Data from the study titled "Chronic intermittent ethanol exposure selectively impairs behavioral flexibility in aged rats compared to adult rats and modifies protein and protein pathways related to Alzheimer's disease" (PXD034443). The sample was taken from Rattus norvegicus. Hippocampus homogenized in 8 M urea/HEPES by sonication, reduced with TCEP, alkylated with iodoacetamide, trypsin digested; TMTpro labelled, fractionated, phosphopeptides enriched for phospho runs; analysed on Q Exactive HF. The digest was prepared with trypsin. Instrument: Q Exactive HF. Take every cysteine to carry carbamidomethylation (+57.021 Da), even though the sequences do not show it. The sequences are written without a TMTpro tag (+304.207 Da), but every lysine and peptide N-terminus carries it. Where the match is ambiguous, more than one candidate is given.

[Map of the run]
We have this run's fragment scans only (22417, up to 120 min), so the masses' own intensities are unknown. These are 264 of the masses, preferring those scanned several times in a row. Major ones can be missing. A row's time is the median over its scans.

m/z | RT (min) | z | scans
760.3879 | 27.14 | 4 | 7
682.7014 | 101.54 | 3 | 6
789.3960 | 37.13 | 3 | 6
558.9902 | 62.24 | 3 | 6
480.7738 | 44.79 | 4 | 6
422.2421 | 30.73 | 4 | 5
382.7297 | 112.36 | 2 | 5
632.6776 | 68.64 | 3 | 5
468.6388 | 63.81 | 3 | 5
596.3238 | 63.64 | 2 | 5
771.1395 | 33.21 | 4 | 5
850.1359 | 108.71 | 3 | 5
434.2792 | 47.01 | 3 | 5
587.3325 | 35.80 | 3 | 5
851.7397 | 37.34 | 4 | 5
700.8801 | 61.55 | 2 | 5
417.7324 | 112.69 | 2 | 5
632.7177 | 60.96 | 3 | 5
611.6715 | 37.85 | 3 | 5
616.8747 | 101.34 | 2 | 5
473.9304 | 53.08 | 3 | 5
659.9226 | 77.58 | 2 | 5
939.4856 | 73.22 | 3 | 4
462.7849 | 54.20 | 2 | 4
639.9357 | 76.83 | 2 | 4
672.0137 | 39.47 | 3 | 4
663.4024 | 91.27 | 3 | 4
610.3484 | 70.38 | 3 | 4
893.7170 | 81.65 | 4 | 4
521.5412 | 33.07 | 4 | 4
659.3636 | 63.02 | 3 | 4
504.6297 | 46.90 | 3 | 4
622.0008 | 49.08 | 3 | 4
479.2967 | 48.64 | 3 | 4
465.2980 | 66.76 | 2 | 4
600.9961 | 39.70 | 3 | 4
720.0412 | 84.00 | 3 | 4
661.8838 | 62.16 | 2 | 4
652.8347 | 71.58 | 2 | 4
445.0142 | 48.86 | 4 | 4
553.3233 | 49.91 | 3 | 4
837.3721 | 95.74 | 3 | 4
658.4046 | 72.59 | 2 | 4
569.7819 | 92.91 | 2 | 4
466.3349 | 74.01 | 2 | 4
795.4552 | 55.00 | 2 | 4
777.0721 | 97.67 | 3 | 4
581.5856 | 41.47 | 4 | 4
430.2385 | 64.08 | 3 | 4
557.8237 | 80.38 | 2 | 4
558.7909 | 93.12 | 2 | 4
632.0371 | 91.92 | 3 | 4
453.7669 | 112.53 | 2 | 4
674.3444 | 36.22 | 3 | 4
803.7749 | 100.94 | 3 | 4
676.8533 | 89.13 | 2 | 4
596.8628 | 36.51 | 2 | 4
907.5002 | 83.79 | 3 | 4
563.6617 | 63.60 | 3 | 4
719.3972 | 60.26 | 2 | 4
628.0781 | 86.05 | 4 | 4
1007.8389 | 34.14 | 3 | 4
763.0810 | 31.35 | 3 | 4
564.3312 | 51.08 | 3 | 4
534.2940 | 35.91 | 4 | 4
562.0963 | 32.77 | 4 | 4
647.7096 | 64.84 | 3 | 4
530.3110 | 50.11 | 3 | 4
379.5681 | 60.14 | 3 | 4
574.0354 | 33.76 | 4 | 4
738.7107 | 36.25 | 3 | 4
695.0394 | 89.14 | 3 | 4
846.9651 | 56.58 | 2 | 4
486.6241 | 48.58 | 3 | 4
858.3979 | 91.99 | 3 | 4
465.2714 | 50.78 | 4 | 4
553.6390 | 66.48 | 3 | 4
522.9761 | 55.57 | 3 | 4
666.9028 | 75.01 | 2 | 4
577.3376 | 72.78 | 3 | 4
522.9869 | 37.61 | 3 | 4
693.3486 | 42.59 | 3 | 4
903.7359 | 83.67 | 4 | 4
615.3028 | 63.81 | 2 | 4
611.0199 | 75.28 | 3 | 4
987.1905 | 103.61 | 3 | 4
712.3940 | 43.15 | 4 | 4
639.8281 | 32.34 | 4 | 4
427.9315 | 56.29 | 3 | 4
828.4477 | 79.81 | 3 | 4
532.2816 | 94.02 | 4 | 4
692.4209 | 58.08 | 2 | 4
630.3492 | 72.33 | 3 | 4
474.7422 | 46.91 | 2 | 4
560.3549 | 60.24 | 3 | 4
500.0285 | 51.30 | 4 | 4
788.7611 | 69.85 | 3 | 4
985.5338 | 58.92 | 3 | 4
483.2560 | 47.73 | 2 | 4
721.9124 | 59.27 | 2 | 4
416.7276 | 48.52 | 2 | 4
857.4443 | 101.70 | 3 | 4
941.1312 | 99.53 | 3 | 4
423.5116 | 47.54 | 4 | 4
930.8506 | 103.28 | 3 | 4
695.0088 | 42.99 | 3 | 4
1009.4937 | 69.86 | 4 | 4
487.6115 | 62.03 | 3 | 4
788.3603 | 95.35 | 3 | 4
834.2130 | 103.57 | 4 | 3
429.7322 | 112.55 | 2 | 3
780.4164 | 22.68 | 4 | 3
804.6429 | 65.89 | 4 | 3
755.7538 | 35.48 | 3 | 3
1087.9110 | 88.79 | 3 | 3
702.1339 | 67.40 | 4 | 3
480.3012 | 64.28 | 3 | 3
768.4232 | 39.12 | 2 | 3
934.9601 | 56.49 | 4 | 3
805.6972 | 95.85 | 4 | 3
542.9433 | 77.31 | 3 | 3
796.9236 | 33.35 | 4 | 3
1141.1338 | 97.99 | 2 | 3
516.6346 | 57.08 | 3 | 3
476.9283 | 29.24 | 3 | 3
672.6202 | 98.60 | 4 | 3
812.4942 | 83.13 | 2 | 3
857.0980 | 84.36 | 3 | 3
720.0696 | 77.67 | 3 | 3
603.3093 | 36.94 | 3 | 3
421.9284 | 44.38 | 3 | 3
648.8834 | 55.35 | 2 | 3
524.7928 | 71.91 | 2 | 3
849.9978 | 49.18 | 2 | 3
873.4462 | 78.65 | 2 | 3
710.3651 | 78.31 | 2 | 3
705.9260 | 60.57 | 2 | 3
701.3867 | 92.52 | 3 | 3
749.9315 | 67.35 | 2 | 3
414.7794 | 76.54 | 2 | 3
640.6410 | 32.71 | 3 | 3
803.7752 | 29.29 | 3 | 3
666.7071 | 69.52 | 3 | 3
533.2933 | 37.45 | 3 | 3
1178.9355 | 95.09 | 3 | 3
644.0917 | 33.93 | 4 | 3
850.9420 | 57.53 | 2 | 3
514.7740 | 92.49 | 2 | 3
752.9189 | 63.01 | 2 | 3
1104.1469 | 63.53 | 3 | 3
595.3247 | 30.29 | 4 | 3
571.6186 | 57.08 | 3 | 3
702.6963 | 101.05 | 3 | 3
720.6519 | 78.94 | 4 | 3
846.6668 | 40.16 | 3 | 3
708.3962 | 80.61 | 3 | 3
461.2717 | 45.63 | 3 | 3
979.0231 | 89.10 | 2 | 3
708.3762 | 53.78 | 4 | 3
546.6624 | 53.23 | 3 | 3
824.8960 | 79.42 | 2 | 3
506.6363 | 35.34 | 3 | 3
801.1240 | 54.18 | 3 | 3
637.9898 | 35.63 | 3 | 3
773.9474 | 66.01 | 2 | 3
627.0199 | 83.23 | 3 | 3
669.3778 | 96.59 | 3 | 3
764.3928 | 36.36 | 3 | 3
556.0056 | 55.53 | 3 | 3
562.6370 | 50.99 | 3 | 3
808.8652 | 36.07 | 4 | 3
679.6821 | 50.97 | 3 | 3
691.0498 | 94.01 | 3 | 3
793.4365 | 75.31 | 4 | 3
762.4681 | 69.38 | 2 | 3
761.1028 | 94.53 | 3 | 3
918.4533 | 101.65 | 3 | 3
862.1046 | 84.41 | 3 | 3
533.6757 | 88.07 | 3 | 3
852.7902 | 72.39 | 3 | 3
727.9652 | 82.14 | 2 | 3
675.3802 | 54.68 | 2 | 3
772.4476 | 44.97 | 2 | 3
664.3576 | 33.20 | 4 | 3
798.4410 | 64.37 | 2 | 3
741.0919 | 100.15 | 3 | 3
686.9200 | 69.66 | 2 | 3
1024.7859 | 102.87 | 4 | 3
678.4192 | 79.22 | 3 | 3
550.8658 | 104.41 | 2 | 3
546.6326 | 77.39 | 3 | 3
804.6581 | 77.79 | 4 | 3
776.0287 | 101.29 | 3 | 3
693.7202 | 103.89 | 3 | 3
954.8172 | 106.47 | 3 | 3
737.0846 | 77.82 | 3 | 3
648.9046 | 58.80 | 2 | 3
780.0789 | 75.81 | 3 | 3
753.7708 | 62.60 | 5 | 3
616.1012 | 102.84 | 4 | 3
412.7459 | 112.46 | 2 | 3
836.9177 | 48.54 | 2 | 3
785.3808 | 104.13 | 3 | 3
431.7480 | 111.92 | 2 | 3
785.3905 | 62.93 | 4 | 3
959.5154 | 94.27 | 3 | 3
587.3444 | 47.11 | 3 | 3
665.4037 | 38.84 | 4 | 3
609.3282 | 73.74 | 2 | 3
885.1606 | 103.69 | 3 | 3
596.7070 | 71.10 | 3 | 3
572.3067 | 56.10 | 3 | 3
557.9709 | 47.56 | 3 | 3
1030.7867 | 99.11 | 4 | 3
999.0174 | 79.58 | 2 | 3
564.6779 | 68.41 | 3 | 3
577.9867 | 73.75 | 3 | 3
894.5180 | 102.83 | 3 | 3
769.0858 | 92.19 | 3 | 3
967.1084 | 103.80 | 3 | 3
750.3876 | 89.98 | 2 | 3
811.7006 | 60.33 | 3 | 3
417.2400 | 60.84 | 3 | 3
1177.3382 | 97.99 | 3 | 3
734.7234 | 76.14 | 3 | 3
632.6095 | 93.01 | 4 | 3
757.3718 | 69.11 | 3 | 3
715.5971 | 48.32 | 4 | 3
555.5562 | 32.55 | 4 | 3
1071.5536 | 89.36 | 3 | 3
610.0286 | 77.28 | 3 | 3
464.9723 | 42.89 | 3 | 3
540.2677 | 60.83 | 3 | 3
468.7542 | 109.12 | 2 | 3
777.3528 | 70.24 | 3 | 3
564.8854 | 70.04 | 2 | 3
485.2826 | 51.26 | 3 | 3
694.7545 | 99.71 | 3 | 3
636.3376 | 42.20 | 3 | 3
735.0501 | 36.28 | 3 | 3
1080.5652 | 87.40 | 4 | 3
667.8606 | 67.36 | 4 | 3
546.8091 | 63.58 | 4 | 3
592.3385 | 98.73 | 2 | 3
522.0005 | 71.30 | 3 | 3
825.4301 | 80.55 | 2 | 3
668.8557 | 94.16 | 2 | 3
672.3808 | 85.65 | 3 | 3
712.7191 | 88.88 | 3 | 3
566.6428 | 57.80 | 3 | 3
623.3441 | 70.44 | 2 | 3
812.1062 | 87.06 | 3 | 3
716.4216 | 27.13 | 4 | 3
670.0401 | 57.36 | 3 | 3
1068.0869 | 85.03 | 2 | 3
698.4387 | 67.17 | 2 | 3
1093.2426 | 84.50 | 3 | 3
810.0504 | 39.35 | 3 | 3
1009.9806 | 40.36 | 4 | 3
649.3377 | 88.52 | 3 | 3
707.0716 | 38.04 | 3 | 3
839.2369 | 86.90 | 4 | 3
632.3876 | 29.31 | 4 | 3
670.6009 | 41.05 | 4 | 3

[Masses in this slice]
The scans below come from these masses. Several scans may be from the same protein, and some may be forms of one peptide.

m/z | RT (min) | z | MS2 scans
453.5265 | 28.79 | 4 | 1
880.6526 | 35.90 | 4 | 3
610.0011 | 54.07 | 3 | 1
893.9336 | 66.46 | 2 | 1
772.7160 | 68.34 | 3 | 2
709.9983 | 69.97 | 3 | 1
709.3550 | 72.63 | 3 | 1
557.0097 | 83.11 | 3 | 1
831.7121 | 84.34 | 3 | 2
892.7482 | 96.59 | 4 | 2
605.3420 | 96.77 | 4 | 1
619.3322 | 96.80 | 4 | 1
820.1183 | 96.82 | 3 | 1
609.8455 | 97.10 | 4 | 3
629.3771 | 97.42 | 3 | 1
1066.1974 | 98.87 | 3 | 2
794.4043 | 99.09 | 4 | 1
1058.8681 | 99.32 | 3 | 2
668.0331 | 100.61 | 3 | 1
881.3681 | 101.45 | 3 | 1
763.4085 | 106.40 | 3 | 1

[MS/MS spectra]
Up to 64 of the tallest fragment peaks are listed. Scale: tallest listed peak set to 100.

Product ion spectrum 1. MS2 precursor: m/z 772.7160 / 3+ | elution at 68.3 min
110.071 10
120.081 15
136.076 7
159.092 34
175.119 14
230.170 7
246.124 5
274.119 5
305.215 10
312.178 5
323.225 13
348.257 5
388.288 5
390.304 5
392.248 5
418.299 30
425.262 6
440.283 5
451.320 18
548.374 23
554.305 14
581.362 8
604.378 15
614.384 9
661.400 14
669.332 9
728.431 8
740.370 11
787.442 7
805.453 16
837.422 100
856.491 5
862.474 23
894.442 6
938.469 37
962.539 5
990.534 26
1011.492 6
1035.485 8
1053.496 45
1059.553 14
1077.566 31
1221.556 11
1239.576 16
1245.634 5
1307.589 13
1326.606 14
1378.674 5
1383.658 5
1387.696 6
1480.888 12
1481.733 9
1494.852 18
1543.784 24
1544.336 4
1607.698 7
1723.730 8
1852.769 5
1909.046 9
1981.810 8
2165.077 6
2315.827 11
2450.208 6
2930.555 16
Interpretation: LWGSGGQSWDTPADELHR [99%]
What each peak is: 175.119 = y1; 312.178 = y2; 425.262 = y3; 554.305 = y4; 669.332 = y5; 740.370 = y6; 837.422 = y7; 938.469 = y8; 1053.496 = y9; 1239.576 = y10; 1326.606 = y11; 418.299 = b1; 604.378 = b2; 661.400 = b3; 805.453 = b5; 862.474 = b6; 990.534 = b7; 1077.566 = b8; 1378.674 = b10; 1035.485 = y9-H2O; 1221.556 = y10-H2O; 787.442 = b5-H2O; 1059.553 = b8-H2O; 1245.634 = b9-H2O; 390.304 = a1; 962.539 = a7; 246.124 = internal SW-CO; 274.119 = internal SW; 110.071 = imm H; 159.092 = imm W; 305.215 = whole tag

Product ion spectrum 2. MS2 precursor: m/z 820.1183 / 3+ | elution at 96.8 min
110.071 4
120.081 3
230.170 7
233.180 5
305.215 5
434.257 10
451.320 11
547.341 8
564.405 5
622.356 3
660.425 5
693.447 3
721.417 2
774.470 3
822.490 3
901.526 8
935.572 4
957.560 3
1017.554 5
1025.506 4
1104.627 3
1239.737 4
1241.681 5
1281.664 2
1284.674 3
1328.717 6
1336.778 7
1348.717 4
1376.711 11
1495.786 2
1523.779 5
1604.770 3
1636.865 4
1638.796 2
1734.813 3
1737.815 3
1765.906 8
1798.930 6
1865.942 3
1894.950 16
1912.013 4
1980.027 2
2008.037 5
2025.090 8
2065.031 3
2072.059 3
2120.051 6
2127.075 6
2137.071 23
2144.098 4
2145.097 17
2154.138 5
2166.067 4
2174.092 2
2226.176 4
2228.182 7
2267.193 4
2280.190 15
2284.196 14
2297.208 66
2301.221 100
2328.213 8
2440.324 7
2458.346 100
Interpretation: no peptide assigned

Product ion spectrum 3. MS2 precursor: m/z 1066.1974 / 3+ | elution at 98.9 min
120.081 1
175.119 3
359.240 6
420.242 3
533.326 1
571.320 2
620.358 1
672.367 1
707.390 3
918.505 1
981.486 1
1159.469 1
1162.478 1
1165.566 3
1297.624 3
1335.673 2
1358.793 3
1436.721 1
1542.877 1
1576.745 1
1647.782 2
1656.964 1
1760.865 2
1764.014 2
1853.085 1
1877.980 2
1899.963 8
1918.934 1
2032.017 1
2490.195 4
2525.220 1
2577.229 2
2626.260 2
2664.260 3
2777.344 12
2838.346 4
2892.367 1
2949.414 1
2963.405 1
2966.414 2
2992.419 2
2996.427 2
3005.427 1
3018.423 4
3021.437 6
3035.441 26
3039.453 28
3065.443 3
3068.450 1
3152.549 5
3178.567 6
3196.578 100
Interpretation: DLSSPSQYDTGVALTGLSCFVTPDLAR, carrying a sodium ion in place of a proton (+21.982 Da) at an undetermined site [90%]
What each peak is: 175.119 = y1; 359.240 = y3; 571.320 = y5; 672.367 = y6; 918.505 = y8; 1165.566 = y10; 1335.673 = y12; 1436.721 = y13; 1877.980 = y18; 2490.195 = y23; 2577.229 = y24; 2664.260 = y25; 2777.344 = y26; 420.242 = b1; 533.326 = b2; 620.358 = b3; 707.390 = b4; 1576.745 = b12; 1647.782 = b13; 1760.865 = b14; 1918.934 = b16; 2032.017 = b17; 2525.220 = b21; 2626.260 = b22; 2838.346 = b24; 3005.427 = b26-NH3; 3196.578 = p; 120.081 = imm F

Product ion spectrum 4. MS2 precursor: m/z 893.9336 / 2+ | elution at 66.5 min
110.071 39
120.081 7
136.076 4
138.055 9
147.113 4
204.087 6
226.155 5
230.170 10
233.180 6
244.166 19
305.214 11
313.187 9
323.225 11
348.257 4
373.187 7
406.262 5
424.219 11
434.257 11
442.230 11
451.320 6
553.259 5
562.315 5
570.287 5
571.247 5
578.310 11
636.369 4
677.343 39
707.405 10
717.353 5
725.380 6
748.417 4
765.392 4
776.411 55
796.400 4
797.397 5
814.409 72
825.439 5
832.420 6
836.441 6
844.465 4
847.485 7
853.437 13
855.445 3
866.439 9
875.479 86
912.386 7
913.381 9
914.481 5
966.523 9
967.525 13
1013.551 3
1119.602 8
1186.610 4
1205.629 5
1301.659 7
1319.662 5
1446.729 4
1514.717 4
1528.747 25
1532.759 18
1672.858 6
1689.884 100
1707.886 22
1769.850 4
Interpretation: no peptide assigned

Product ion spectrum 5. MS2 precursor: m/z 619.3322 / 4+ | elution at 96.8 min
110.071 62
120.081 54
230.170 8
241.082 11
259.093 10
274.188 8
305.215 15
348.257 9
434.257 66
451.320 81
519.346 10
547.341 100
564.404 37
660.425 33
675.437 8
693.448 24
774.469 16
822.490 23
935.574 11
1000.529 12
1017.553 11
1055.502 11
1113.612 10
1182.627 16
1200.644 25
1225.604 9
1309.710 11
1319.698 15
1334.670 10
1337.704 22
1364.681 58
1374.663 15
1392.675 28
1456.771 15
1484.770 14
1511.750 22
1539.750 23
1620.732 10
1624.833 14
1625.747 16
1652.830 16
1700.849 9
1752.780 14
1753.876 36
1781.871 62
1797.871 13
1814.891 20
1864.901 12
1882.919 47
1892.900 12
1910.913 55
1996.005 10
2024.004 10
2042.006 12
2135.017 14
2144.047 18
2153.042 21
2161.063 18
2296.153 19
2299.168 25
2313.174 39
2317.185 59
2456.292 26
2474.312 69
Interpretation: ELINNELSHFLEEIK + a calcium ion in place of two protons (+37.947 Da) (site open) [90%]
What each peak is: 451.320 = y1; 564.404 = y2; 693.448 = y3; 822.490 = y4; 935.574 = y5; 1700.849 = y11; 1814.891 = y12; 434.257 = b1; 547.341 = b2; 660.425 = b3; 774.469 = b4; 1055.502 = b6; 1392.675 = b9; 1539.750 = b10; 1652.830 = b11; 1781.871 = b12; 1910.913 = b13; 2024.004 = b14; 675.437 = y3-H2O; 1797.871 = y12-NH3; 1374.663 = b9-H2O; 1892.900 = b13-H2O; 519.346 = a2; 1364.681 = a9; 1511.750 = a10; 1624.833 = a11; 1753.876 = a12; 1882.919 = a13; 1996.005 = a14; 2474.312 = p; 241.082 = internal EE-H2O; 259.093 = internal EE; 110.071 = imm H; 120.081 = imm F; 305.215 = whole tag

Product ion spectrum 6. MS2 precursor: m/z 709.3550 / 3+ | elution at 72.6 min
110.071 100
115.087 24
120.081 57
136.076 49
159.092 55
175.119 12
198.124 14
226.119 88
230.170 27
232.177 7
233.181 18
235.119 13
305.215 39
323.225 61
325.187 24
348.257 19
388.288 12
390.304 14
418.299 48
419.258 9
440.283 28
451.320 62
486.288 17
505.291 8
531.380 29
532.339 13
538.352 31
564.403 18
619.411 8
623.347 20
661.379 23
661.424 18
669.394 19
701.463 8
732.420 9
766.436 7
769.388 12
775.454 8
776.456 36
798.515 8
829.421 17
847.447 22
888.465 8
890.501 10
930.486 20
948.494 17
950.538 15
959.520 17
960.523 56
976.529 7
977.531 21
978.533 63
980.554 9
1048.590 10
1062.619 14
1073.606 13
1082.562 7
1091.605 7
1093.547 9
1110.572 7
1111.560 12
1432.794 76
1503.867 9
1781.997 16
Interpretation: NIEADTYWCMSK [99%]
What each peak is: 451.320 = y1; 538.352 = y2; 669.394 = y3; 829.421 = y4; 419.258 = b1; 532.339 = b2; 661.379 = b3; 732.420 = b4; 847.447 = b5; 948.494 = b6; 1111.560 = b7; 930.486 = b6-H2O; 1093.547 = b7-H2O; 136.076 = imm Y; 159.092 = imm W; 305.215 = whole tag

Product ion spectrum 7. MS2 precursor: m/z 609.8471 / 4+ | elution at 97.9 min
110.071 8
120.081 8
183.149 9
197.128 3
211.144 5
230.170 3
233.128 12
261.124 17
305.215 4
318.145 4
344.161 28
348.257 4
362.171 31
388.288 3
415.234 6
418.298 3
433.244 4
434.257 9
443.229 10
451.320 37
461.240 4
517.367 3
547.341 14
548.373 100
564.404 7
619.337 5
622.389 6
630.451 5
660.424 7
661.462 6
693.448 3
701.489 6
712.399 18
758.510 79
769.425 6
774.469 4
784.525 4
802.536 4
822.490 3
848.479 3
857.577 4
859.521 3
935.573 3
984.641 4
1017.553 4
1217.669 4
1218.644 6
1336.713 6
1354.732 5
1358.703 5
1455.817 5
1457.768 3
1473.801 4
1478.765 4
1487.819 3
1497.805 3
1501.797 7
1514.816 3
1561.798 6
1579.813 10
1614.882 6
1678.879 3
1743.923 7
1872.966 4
Relative to scan 5, this peptide measures about 37.94 Da lighter. Recurring here: scan 5's b2, b3, b4, y1, y2, y3, y4 and y5. Shifted by that mass: scan 5's b6 to 1017.553, b9 to 1354.732, b10 to 1501.797, b11 to 1614.882, b12 to 1743.923.
Interpretation: ELINNELSHFLEEIK [99%]
What each peak is: 451.320 = y1; 564.404 = y2; 693.448 = y3; 822.490 = y4; 935.573 = y5; 434.257 = b1; 547.341 = b2; 660.424 = b3; 774.469 = b4; 1017.553 = b6; 1217.669 = b8; 1354.732 = b9; 1501.797 = b10; 1614.882 = b11; 1743.923 = b12; 1872.966 = b13; 1336.713 = b9-H2O; 1473.801 = a10; 110.071 = imm H; 120.081 = imm F; 305.215 = whole tag

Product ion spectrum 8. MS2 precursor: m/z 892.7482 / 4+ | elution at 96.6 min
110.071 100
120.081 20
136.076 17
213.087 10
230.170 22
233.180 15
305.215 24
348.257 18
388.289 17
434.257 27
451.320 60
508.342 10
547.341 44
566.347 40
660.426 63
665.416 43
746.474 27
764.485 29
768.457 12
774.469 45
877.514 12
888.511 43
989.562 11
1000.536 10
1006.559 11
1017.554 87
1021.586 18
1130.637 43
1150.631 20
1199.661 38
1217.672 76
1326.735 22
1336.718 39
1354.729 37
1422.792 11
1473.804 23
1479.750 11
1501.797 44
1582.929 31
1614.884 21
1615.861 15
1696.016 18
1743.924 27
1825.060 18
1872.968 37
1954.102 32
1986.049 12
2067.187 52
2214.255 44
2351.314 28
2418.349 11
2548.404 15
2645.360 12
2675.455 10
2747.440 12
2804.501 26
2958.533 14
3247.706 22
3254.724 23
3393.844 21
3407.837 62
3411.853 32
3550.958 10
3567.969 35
Against scan 7, this peptide measures about 1131.60 Da heavier. Recurring here: scan 7's b6, b8, b9, b10, b11, b12, b13 and y1. Shifted by that mass: that scan's y2 to 1696.016 (y9 here), y3 to 1825.060 (y10 here), y4 to 1954.102 (y11 here), y5 to 2067.187 (y12 here).
Interpretation: ELINNELSHFLEEIKEQEVVDK [99%]
What each peak is: 451.320 = y1; 566.347 = y2; 665.416 = y3; 764.485 = y4; 1021.586 = y6; 1150.631 = y7; 1582.929 = y8; 1696.016 = y9; 1825.060 = y10; 1954.102 = y11; 2067.187 = y12; 2214.255 = y13; 2351.314 = y14; 434.257 = b1; 547.341 = b2; 660.426 = b3; 774.469 = b4; 888.511 = b5; 1017.554 = b6; 1130.637 = b7; 1217.672 = b8; 1354.729 = b9; 1501.797 = b10; 1614.884 = b11; 1743.924 = b12; 1872.968 = b13; 1986.049 = b14; 2418.349 = b15; 2675.455 = b17; 2804.501 = b18; 746.474 = y4-H2O; 1000.536 = b6-NH3; 1199.661 = b8-H2O; 1336.718 = b9-H2O; 989.562 = a6; 1326.735 = a9; 1473.804 = a10; 3567.969 = p; 110.071 = imm H; 120.081 = imm F; 305.215 = whole tag

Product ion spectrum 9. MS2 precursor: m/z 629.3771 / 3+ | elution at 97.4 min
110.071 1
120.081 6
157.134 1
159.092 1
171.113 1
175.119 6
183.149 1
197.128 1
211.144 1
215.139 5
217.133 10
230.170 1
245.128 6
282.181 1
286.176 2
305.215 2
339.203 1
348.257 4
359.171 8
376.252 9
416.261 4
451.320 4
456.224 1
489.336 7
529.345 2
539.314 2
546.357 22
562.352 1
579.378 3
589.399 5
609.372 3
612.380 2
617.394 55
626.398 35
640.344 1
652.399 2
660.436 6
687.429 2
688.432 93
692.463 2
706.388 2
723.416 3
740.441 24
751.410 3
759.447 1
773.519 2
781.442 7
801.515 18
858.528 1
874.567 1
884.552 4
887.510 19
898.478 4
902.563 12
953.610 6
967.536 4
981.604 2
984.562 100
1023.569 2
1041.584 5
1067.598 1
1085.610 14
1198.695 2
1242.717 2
Interpretation: ALGAALTPFNPLAGLR [99%]
What each peak is: 175.119 = y1; 416.261 = y4; 529.345 = y5; 626.398 = y6; 740.441 = y7; 887.510 = y8; 984.562 = y9; 1085.610 = y10; 1198.695 = y11; 376.252 = b1; 489.336 = b2; 546.357 = b3; 617.394 = b4; 688.432 = b5; 801.515 = b6; 902.563 = b7; 609.372 = y6-NH3; 723.416 = y7-NH3; 967.536 = y9-NH3; 1067.598 = y10-H2O; 884.552 = b7-H2O; 981.604 = b8-H2O; 1242.717 = b10-H2O; 348.257 = a1; 589.399 = a4; 660.436 = a5; 773.519 = a6; 874.567 = a7; 171.113 = internal LG; 183.149 = internal PL-CO; 197.128 = internal LT-H2O; 211.144 = internal PL; 215.139 = internal LT; 217.133 = internal PF-CO; 245.128 = internal PF; 282.181 = internal PLA; 286.176 = internal ALT; 339.203 = internal PLAG; 359.171 = internal PFN; 456.224 = internal PFNP; 640.344 = internal PFNPLA; 120.081 = imm F; 305.215 = whole tag

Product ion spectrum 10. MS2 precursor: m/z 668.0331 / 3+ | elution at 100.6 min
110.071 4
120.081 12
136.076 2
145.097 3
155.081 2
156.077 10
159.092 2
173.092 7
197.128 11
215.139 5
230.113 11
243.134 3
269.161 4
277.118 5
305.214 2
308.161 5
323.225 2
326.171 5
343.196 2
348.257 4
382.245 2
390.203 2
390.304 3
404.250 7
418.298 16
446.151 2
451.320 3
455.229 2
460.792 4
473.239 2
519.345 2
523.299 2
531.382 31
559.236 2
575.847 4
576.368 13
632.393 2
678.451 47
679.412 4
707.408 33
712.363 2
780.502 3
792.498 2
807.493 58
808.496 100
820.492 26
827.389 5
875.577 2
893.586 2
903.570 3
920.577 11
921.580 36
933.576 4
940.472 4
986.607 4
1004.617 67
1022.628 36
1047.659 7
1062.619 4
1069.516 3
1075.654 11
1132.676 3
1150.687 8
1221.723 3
Interpretation: ITGMLLEIDNSELLH [99%]
What each peak is: 156.077 = y1; 269.161 = y2; 382.245 = y3; 712.363 = y6; 827.389 = y7; 940.472 = y8; 1069.516 = y9; 418.298 = b1; 519.345 = b2; 576.368 = b3; 707.408 = b4; 820.492 = b5; 933.576 = b6; 1062.619 = b7; 390.304 = a1; 679.412 = a4; 792.498 = a5; 110.071 = imm H; 305.214 = whole tag

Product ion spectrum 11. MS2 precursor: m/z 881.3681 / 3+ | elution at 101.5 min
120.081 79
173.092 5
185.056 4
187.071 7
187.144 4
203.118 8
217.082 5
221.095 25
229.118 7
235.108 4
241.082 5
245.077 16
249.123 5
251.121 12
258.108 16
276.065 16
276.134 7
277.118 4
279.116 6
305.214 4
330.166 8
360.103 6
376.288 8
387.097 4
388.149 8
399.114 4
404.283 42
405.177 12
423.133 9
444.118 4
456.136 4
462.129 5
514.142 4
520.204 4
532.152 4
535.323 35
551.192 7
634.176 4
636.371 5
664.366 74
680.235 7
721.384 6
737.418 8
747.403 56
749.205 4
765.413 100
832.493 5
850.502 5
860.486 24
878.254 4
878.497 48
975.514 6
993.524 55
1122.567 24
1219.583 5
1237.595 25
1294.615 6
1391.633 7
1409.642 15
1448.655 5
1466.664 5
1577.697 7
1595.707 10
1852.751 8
Interpretation: VMETLDEDGDGECDFQEFMA [99%]
What each peak is: 221.095 = y2; 404.283 = b1; 535.323 = b2; 664.366 = b3; 765.413 = b4; 878.497 = b5; 993.524 = b6; 1122.567 = b7; 1237.595 = b8; 1294.615 = b9; 1409.642 = b10; 1466.664 = b11; 1595.707 = b12; 747.403 = b4-H2O; 860.486 = b5-H2O; 975.514 = b6-H2O; 1219.583 = b8-H2O; 1391.633 = b10-H2O; 1448.655 = b11-H2O; 1577.697 = b12-H2O; 1852.751 = b14-H2O; 376.288 = a1; 636.371 = a3; 737.418 = a4; 850.502 = a5; 187.071 = internal GE; 217.082 = internal DE-CO; 229.118 = internal LD; 245.077 = internal DE; 249.123 = internal EF-CO; 251.121 = internal FM-CO; 258.108 = internal QE; 276.065 = internal CD; 276.134 = internal FQ; 277.118 = internal EF; 279.116 = internal FM; 330.166 = internal TLD; 360.103 = internal DED; 405.177 = internal FQE; 423.133 = internal CDF; 462.129 = internal DGEC; 520.204 = internal DFQE; 551.192 = internal CDFQ; 120.081 = imm F; 305.214 = whole tag

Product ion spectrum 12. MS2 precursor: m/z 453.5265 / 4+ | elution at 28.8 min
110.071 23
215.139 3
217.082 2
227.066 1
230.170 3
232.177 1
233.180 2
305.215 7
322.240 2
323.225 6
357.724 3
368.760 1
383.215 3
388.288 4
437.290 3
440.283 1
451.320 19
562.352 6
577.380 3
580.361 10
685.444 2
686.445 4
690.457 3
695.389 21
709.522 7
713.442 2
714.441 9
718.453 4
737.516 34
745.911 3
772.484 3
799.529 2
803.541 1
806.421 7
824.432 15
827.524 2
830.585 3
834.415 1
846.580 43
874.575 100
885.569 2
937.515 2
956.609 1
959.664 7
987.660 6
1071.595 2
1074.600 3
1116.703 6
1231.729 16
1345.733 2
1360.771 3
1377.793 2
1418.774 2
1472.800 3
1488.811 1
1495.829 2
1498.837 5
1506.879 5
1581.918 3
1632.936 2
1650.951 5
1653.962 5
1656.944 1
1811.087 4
Interpretation: KHIEDEK [99%]
What each peak is: 451.320 = y1; 580.361 = y2; 695.389 = y3; 824.432 = y4; 937.515 = y5; 737.516 = b1; 874.575 = b2; 987.660 = b3; 1116.703 = b4; 1231.729 = b5; 1360.771 = b6; 562.352 = y2-H2O; 806.421 = y4-H2O; 709.522 = a1; 846.580 = a2; 959.664 = a3; 1811.087 = p; 110.071 = imm H; 305.215 = whole tag

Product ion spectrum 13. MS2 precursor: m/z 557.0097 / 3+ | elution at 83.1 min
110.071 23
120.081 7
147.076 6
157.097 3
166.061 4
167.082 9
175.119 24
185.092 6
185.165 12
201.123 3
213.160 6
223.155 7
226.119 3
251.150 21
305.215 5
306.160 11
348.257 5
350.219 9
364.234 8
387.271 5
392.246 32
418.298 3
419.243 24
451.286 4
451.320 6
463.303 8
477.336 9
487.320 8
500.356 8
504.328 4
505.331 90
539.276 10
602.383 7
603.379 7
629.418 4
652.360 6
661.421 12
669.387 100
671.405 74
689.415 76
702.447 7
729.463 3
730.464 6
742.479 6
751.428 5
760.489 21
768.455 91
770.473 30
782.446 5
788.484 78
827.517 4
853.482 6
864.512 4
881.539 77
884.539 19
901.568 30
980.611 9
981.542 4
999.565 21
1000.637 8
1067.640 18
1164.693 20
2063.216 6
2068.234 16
Interpretation: SLPSVLVIHLMR [99%]
What each peak is: 175.119 = y1; 306.160 = y2; 419.243 = y3; 669.387 = y5; 768.455 = y6; 881.539 = y7; 980.611 = y8; 1067.640 = y9; 1164.693 = y10; 392.246 = b1; 505.331 = b2; 602.383 = b3; 689.415 = b4; 788.484 = b5; 901.568 = b6; 1000.637 = b7; 539.276 = y4-NH3; 652.360 = y5-NH3; 751.428 = y6-NH3; 864.512 = y7-NH3; 487.320 = b2-H2O; 671.405 = b4-H2O; 770.473 = b5-H2O; 477.336 = a2; 661.421 = a4; 760.489 = a5; 157.097 = internal PS-CO; 167.082 = internal PS-H2O; 185.092 = internal PS; 185.165 = internal VL-CO; 213.160 = internal VL; 223.155 = internal IH-CO; 251.150 = internal IH; 350.219 = internal VIH; 364.234 = internal IHL; 463.303 = internal LVIH; 110.071 = imm H; 305.215 = whole tag

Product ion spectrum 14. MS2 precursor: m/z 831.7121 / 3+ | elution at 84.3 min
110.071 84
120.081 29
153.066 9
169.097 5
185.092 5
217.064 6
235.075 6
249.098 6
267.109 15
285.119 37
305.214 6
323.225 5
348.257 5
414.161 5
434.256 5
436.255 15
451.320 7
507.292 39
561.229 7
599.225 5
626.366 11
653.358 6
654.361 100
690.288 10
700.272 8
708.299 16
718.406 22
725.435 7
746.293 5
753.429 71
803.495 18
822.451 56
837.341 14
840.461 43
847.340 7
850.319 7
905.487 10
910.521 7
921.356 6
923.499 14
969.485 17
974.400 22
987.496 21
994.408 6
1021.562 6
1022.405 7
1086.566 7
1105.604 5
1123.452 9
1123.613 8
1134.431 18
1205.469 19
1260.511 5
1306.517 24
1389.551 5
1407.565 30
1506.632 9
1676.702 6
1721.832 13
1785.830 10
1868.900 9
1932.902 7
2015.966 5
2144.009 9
Interpretation: MAFVSM(+15.99)VTTACHEFFEHE [99%]
What each peak is: 285.119 = y2; 414.161 = y3; 561.229 = y4; 708.299 = y5; 837.341 = y6; 974.400 = y7; 1134.431 = y8; 1205.469 = y9; 1306.517 = y10; 1407.565 = y11; 1506.632 = y12; 436.255 = b1; 507.292 = b2; 654.361 = b3; 753.429 = b4; 840.461 = b5; 987.496 = b6; 1086.566 = b7; 1785.830 = b13; 1932.902 = b14; 267.109 = y2-H2O; 690.288 = y5-H2O; 1389.551 = y11-H2O; 1676.702 = y14-CH4SO; 822.451 = b5-H2O; 923.499 = b6-CH4SO; 969.485 = b6-H2O; 1123.613 = b8-CH4SO; 1721.832 = b13-CH4SO; 1868.900 = b14-CH4SO; 2015.966 = b15-CH4SO; 626.366 = a3; 725.435 = a4; 217.064 = internal SM(+15.99)-H2O; 235.075 = internal SM(+15.99); 110.071 = imm H; 120.081 = imm F; 305.214 = whole tag

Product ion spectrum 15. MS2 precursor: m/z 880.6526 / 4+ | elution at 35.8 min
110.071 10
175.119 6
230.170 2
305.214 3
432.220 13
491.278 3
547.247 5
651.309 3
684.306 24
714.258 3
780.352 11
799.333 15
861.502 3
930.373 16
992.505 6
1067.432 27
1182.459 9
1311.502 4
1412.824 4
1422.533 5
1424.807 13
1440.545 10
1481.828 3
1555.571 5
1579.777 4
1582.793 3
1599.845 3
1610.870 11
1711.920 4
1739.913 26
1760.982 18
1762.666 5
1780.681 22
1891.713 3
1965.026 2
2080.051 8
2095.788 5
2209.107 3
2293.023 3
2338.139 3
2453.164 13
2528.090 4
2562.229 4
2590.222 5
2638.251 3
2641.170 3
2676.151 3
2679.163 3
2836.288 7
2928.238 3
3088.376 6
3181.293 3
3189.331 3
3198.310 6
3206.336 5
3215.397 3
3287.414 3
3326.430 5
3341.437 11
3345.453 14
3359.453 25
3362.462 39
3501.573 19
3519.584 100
Interpretation: GECEVLKGEEPQDEEDHMDHDQER [99%]
What each peak is: 175.119 = y1; 432.220 = y3; 547.247 = y4; 684.306 = y5; 799.333 = y6; 930.373 = y7; 1067.432 = y8; 1182.459 = y9; 1311.502 = y10; 1440.545 = y11; 1555.571 = y12; 1780.681 = y14; 2095.788 = y17; 2528.090 = y18; 2641.170 = y19; 491.278 = b2; 651.309 = b3; 780.352 = b4; 992.505 = b6; 1424.807 = b7; 1481.828 = b8; 1610.870 = b9; 1739.913 = b10; 1965.026 = b12; 2080.051 = b13; 2209.107 = b14; 2338.139 = b15; 2453.164 = b16; 2590.222 = b17; 2836.288 = b19; 3088.376 = b21; 3345.453 = b23; 1422.533 = y11-H2O; 1762.666 = y14-H2O; 1891.713 = y15-H2O; 1711.920 = a10; 2562.229 = a17; 3519.584 = p; 714.258 = internal PQDEED; 110.071 = imm H; 305.214 = whole tag

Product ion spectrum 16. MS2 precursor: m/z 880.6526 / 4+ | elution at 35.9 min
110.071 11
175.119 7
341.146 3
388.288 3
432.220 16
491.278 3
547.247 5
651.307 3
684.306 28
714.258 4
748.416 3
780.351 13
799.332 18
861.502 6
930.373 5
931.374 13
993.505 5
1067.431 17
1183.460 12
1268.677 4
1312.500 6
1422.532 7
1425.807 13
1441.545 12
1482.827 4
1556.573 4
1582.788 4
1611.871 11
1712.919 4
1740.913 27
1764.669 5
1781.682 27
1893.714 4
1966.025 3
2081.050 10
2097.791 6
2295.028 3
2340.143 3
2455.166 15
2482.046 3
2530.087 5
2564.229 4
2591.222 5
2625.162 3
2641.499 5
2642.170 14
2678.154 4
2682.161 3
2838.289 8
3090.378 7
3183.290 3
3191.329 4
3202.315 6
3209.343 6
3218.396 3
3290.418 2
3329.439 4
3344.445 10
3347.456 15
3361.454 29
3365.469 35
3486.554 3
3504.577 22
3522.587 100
Same precursor as scan 15 and at about the same time. The peaks in common include scan 15's b4, y1, y3, y4, y5, y6, y7 and y8.
Interpretation: GECEVLKGEEPQDEEDHMDHDQER [90%]
What each peak is: 175.119 = y1; 432.220 = y3; 547.247 = y4; 684.306 = y5; 799.332 = y6; 930.373 = y7; 1067.431 = y8; 491.278 = b2; 651.307 = b3; 780.351 = b4; 1422.532 = y11-H2O; 341.146 = internal PQD; 714.258 = internal PQDEED; 748.416 = internal KGEE; 110.071 = imm H

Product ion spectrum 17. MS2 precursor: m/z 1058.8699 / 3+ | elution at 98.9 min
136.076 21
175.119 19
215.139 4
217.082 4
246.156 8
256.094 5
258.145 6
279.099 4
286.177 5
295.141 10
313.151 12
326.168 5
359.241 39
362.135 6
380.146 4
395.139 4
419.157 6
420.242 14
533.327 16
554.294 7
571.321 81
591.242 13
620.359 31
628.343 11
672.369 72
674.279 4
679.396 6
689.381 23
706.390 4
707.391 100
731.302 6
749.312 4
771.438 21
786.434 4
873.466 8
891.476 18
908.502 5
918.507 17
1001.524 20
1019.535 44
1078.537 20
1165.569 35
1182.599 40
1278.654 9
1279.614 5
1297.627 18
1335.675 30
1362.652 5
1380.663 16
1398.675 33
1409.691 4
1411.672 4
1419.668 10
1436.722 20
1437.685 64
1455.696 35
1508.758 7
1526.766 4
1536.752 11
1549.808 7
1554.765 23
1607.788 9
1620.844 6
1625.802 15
Against scan 3, this peptide measures about 21.98 Da lighter. Shared peaks include that scan's y1, y3, y5, y6, y8, y10, y12 and y13. Moved by the same mass: that scan's b12 to 1554.765, b13 to 1625.802.
Interpretation: DLSSPSQYDTGVALTGLSCFVTPDLAR [99%]
What each peak is: 175.119 = y1; 246.156 = y2; 359.241 = y3; 571.321 = y5; 672.369 = y6; 771.438 = y7; 918.507 = y8; 1078.537 = y9; 1165.569 = y10; 1278.654 = y11; 1335.675 = y12; 1436.722 = y13; 1549.808 = y14; 1620.844 = y15; 420.242 = b1; 533.327 = b2; 620.359 = b3; 707.391 = b4; 891.476 = b6; 1019.535 = b7; 1182.599 = b8; 1297.627 = b9; 1398.675 = b10; 1455.696 = b11; 1554.765 = b12; 1625.802 = b13; 554.294 = y5-NH3; 689.381 = b4-H2O; 786.434 = b5-H2O; 873.466 = b6-H2O; 1001.524 = b7-H2O; 1279.614 = b9-H2O; 1380.663 = b10-H2O; 1437.685 = b11-H2O; 1536.752 = b12-H2O; 1607.788 = b13-H2O; 679.396 = a4; 1526.766 = a12; 215.139 = internal LT; 217.082 = internal DT; 258.145 = internal TGV; 279.099 = internal YD; 286.177 = internal ALT; 295.141 = internal PSQ-H2O; 313.151 = internal PSQ; 362.135 = internal YDT-H2O; 380.146 = internal YDT; 395.139 = internal SCF; 591.242 = internal PSQYD; 136.076 = imm Y

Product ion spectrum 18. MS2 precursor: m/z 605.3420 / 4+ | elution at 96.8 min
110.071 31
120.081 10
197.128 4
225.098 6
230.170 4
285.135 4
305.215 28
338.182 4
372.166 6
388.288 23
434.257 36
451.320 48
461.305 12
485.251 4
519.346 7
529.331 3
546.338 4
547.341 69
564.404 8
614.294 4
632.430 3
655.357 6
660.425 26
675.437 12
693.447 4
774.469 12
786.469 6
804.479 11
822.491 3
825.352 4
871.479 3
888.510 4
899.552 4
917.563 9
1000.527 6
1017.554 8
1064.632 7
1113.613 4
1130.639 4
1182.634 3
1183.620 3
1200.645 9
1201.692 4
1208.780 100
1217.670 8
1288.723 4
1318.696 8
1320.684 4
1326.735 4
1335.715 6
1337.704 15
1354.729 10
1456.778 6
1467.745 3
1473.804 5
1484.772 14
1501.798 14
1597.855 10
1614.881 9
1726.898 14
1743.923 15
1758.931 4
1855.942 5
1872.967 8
Against scan 7, this peptide measures about 18.02 Da lighter. Recurring here: scan 7's b6, b8, b9, b10, b11, y1, y2 and y3. Shifted by that mass: that scan's y4 to 804.479, y5 to 917.563.
Interpretation: ELINNELSHFLE(-18.01)EIK [75%]; else ELINNELSHFLEE(-18.01)IK [10%]
The peaks do not settle the modification site.
What each peak is (best match): 451.320 = y1; 564.404 = y2; 693.447 = y3; 804.479 = y4; 917.563 = y5; 1064.632 = y6; 1201.692 = y7; 1288.723 = y8; 1758.931 = y12; 434.257 = b1; 547.341 = b2; 660.425 = b3; 774.469 = b4; 888.510 = b5; 1017.554 = b6; 1130.639 = b7; 1217.670 = b8; 1354.729 = b9; 1501.798 = b10; 1614.881 = b11; 675.437 = y3-H2O; 786.469 = y4-H2O; 899.552 = y5-H2O; 529.331 = b2-H2O; 871.479 = b5-NH3; 1000.527 = b6-NH3; 1113.613 = b7-NH3; 1200.645 = b8-NH3; 1337.704 = b9-NH3; 1484.772 = b10-NH3; 1597.855 = b11-NH3; 519.346 = a2; 632.430 = a3; 1326.735 = a9; 1473.804 = a10; 225.098 = internal SH; 285.135 = internal HF; 338.182 = internal LSH; 372.166 = internal SHF; 485.251 = internal LSHF; 110.071 = imm H; 120.081 = imm F; 305.215 = whole tag

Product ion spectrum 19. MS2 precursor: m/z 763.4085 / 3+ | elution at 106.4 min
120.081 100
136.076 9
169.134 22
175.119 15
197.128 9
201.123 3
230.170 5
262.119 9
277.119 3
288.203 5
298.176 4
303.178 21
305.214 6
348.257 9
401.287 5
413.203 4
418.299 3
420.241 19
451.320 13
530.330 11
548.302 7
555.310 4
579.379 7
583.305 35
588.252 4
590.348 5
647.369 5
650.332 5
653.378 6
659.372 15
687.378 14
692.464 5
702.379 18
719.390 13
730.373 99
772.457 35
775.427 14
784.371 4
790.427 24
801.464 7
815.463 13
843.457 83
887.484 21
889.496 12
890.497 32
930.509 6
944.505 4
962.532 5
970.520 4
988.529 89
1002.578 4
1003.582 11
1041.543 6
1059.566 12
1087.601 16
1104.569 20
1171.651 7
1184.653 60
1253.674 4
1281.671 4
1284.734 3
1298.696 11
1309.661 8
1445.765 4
Interpretation: DYFLFNPVTDIEEIIR [99%]
What each peak is: 175.119 = y1; 288.203 = y2; 401.287 = y3; 530.330 = y4; 659.372 = y5; 772.457 = y6; 887.484 = y7; 988.529 = y8; 1087.601 = y9; 1184.653 = y10; 1298.696 = y11; 1445.765 = y12; 420.241 = b1; 583.305 = b2; 730.373 = b3; 843.457 = b4; 1104.569 = b6; 970.520 = y8-H2O; 1281.671 = y11-NH3; 555.310 = a2; 702.379 = a3; 815.463 = a4; 169.134 = internal PV-CO; 197.128 = internal PV; 201.123 = internal VT; 262.119 = internal FN; 298.176 = internal PVT; 413.203 = internal PVTD; 120.081 = imm F; 136.076 = imm Y; 305.214 = whole tag

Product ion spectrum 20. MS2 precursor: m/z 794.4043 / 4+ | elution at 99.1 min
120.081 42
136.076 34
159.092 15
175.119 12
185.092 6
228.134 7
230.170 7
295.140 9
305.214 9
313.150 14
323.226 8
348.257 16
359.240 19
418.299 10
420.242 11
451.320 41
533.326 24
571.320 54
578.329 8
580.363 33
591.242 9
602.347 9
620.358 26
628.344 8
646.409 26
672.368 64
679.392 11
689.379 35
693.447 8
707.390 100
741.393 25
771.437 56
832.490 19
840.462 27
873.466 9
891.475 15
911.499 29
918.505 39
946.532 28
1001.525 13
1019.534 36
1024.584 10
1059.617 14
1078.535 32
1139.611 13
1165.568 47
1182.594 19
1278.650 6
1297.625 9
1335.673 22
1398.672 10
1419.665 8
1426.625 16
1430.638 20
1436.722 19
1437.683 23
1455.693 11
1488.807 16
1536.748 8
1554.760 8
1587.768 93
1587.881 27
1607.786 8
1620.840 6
Same neutral mass as scan 17, at another charge and at about the same time. Recurring here: that scan's y7, y8, y9, y10, y11, y12, y13 and y15.
Interpretation: DLSSPSQYDTGVALTGLSCFVTPDLAR [99%]
What each peak is: 175.119 = y1; 359.240 = y3; 571.320 = y5; 672.368 = y6; 771.437 = y7; 918.505 = y8; 1078.535 = y9; 1165.568 = y10; 1278.650 = y11; 1335.673 = y12; 1436.722 = y13; 1620.840 = y15; 420.242 = b1; 533.326 = b2; 620.358 = b3; 707.390 = b4; 891.475 = b6; 1019.534 = b7; 1182.594 = b8; 1297.625 = b9; 1398.672 = b10; 1455.693 = b11; 1554.760 = b12; 602.347 = b3-H2O; 689.379 = b4-H2O; 873.466 = b6-H2O; 1001.525 = b7-H2O; 1437.683 = b11-H2O; 1536.748 = b12-H2O; 1607.786 = b13-H2O; 679.392 = a4; 185.092 = internal SP; 228.134 = internal GVA; 295.140 = internal PSQ-H2O; 313.150 = internal PSQ; 591.242 = internal PSQYD; 120.081 = imm F; 136.076 = imm Y; 305.214 = whole tag

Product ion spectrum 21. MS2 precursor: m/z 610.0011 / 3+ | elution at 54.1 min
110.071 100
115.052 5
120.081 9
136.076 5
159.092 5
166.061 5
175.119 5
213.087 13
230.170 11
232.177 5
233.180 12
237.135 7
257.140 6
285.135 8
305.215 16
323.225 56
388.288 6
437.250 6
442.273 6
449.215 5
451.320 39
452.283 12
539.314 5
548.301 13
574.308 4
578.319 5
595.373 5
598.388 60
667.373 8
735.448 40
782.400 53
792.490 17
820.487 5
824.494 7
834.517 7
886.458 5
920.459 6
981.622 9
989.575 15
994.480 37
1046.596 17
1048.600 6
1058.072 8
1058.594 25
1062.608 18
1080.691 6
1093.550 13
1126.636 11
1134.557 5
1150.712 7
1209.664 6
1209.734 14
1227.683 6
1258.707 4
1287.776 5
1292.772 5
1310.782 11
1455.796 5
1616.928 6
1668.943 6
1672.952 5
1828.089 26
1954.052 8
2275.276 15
Interpretation: HYWEVDVSGK [98%]
What each peak is: 451.320 = y1; 595.373 = y3; 442.273 = b1; 920.459 = b4; 1134.557 = b6; 110.071 = imm H; 136.076 = imm Y; 159.092 = imm W; 305.215 = whole tag

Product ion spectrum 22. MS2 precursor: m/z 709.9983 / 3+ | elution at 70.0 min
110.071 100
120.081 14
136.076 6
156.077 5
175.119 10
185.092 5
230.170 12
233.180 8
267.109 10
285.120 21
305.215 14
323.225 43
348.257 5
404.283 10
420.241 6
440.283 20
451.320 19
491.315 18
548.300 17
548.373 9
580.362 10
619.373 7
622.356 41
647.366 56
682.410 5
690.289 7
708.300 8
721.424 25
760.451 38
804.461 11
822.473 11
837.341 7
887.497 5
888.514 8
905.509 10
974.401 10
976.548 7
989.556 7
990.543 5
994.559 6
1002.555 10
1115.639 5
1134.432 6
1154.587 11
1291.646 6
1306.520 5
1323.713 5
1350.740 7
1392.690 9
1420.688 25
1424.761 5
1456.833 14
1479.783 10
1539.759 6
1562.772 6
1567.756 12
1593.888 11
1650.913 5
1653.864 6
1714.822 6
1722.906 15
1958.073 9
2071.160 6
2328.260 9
Relative to scan 14, the neutral mass is about 365.14 Da lighter. Shared peaks include that scan's y2, y5, y6, y7, y8 and y10. Moved by the same mass: that scan's b6 to 622.356 (b3 here), b7 to 721.424 (b4 here), b13 to 1420.688 (b10 here), b14 to 1567.756 (b11 here).
Interpretation: VSMVTTACHEFFEHE [99%]
What each peak is: 285.120 = y2; 708.300 = y5; 837.341 = y6; 974.401 = y7; 1134.432 = y8; 1306.520 = y10; 404.283 = b1; 491.315 = b2; 622.356 = b3; 721.424 = b4; 822.473 = b5; 994.559 = b7; 1154.587 = b8; 1291.646 = b9; 1420.688 = b10; 1567.756 = b11; 1714.822 = b12; 267.109 = y2-H2O; 690.289 = y5-H2O; 804.461 = b5-H2O; 905.509 = b6-H2O; 976.548 = b7-H2O; 1392.690 = a10; 1539.759 = a11; 110.071 = imm H; 120.081 = imm F; 305.215 = whole tag

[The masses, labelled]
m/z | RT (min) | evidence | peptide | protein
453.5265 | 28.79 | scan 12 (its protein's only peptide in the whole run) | KHIEDEK | Bckdk (rests on one peptide)
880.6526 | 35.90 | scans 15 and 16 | GECEVLKGEEPQDEEDHMDHDQER | Ap3d1
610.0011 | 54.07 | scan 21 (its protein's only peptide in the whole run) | HYWEVDVSGK | Trim5 (rests on one peptide)
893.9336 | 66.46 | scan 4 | unknown | -
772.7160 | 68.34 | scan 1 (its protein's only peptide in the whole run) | LWGSGGQSWDTPADELHR | Spata2L (rests on one peptide)
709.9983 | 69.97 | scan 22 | VSMVTTACHEFFEHE | S100b
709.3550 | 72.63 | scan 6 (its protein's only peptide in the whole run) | NIEADTYWCMSK | Tbc1d22a (rests on one peptide)
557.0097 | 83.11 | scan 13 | SLPSVLVIHLMR | Usp24
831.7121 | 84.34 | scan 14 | MAFVSM(+15.99)VTTACHEFFEHE | S100b
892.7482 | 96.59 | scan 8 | ELINNELSHFLEEIKEQEVVDK | S100b
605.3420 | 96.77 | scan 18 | ELINNELSHFLE(-18.01)EIK (site uncertain) | S100b
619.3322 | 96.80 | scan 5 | ELINNELSHFLEEIK, carrying a calcium ion in place of two protons (+37.947 Da) at an undetermined site | S100b
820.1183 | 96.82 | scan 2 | unknown | -
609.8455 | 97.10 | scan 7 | ELINNELSHFLEEIK | S100b
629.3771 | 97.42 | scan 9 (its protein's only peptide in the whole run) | ALGAALTPFNPLAGLR | Abhd5 (rests on one peptide)
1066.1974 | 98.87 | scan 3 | DLSSPSQYDTGVALTGLSCFVTPDLAR with a sodium ion in place of a proton (+21.982 Da); the site is not settled | Ap3d1
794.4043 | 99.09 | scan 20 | DLSSPSQYDTGVALTGLSCFVTPDLAR | Ap3d1
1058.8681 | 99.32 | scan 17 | DLSSPSQYDTGVALTGLSCFVTPDLAR | Ap3d1
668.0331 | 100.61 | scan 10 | ITGMLLEIDNSELLH | Pabpc1
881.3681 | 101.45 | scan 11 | VMETLDEDGDGECDFQEFMA | S100b
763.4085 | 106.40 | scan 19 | DYFLFNPVTDIEEIIR | Slc25a24

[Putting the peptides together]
- Scans 3, 15, 16, 17 and 20: 2 peptides of AP-3 complex subunit delta-1 (Ap3d1, F7F0K5). These scans cover residues 119-145 and 896-919 of its 1204 residues.
- Scans 5, 7, 8, 11, 14, 18 and 22: 5 peptides of Protein S100-B (S100b, P04631). These scans cover residues 35-92 of its 92 residues.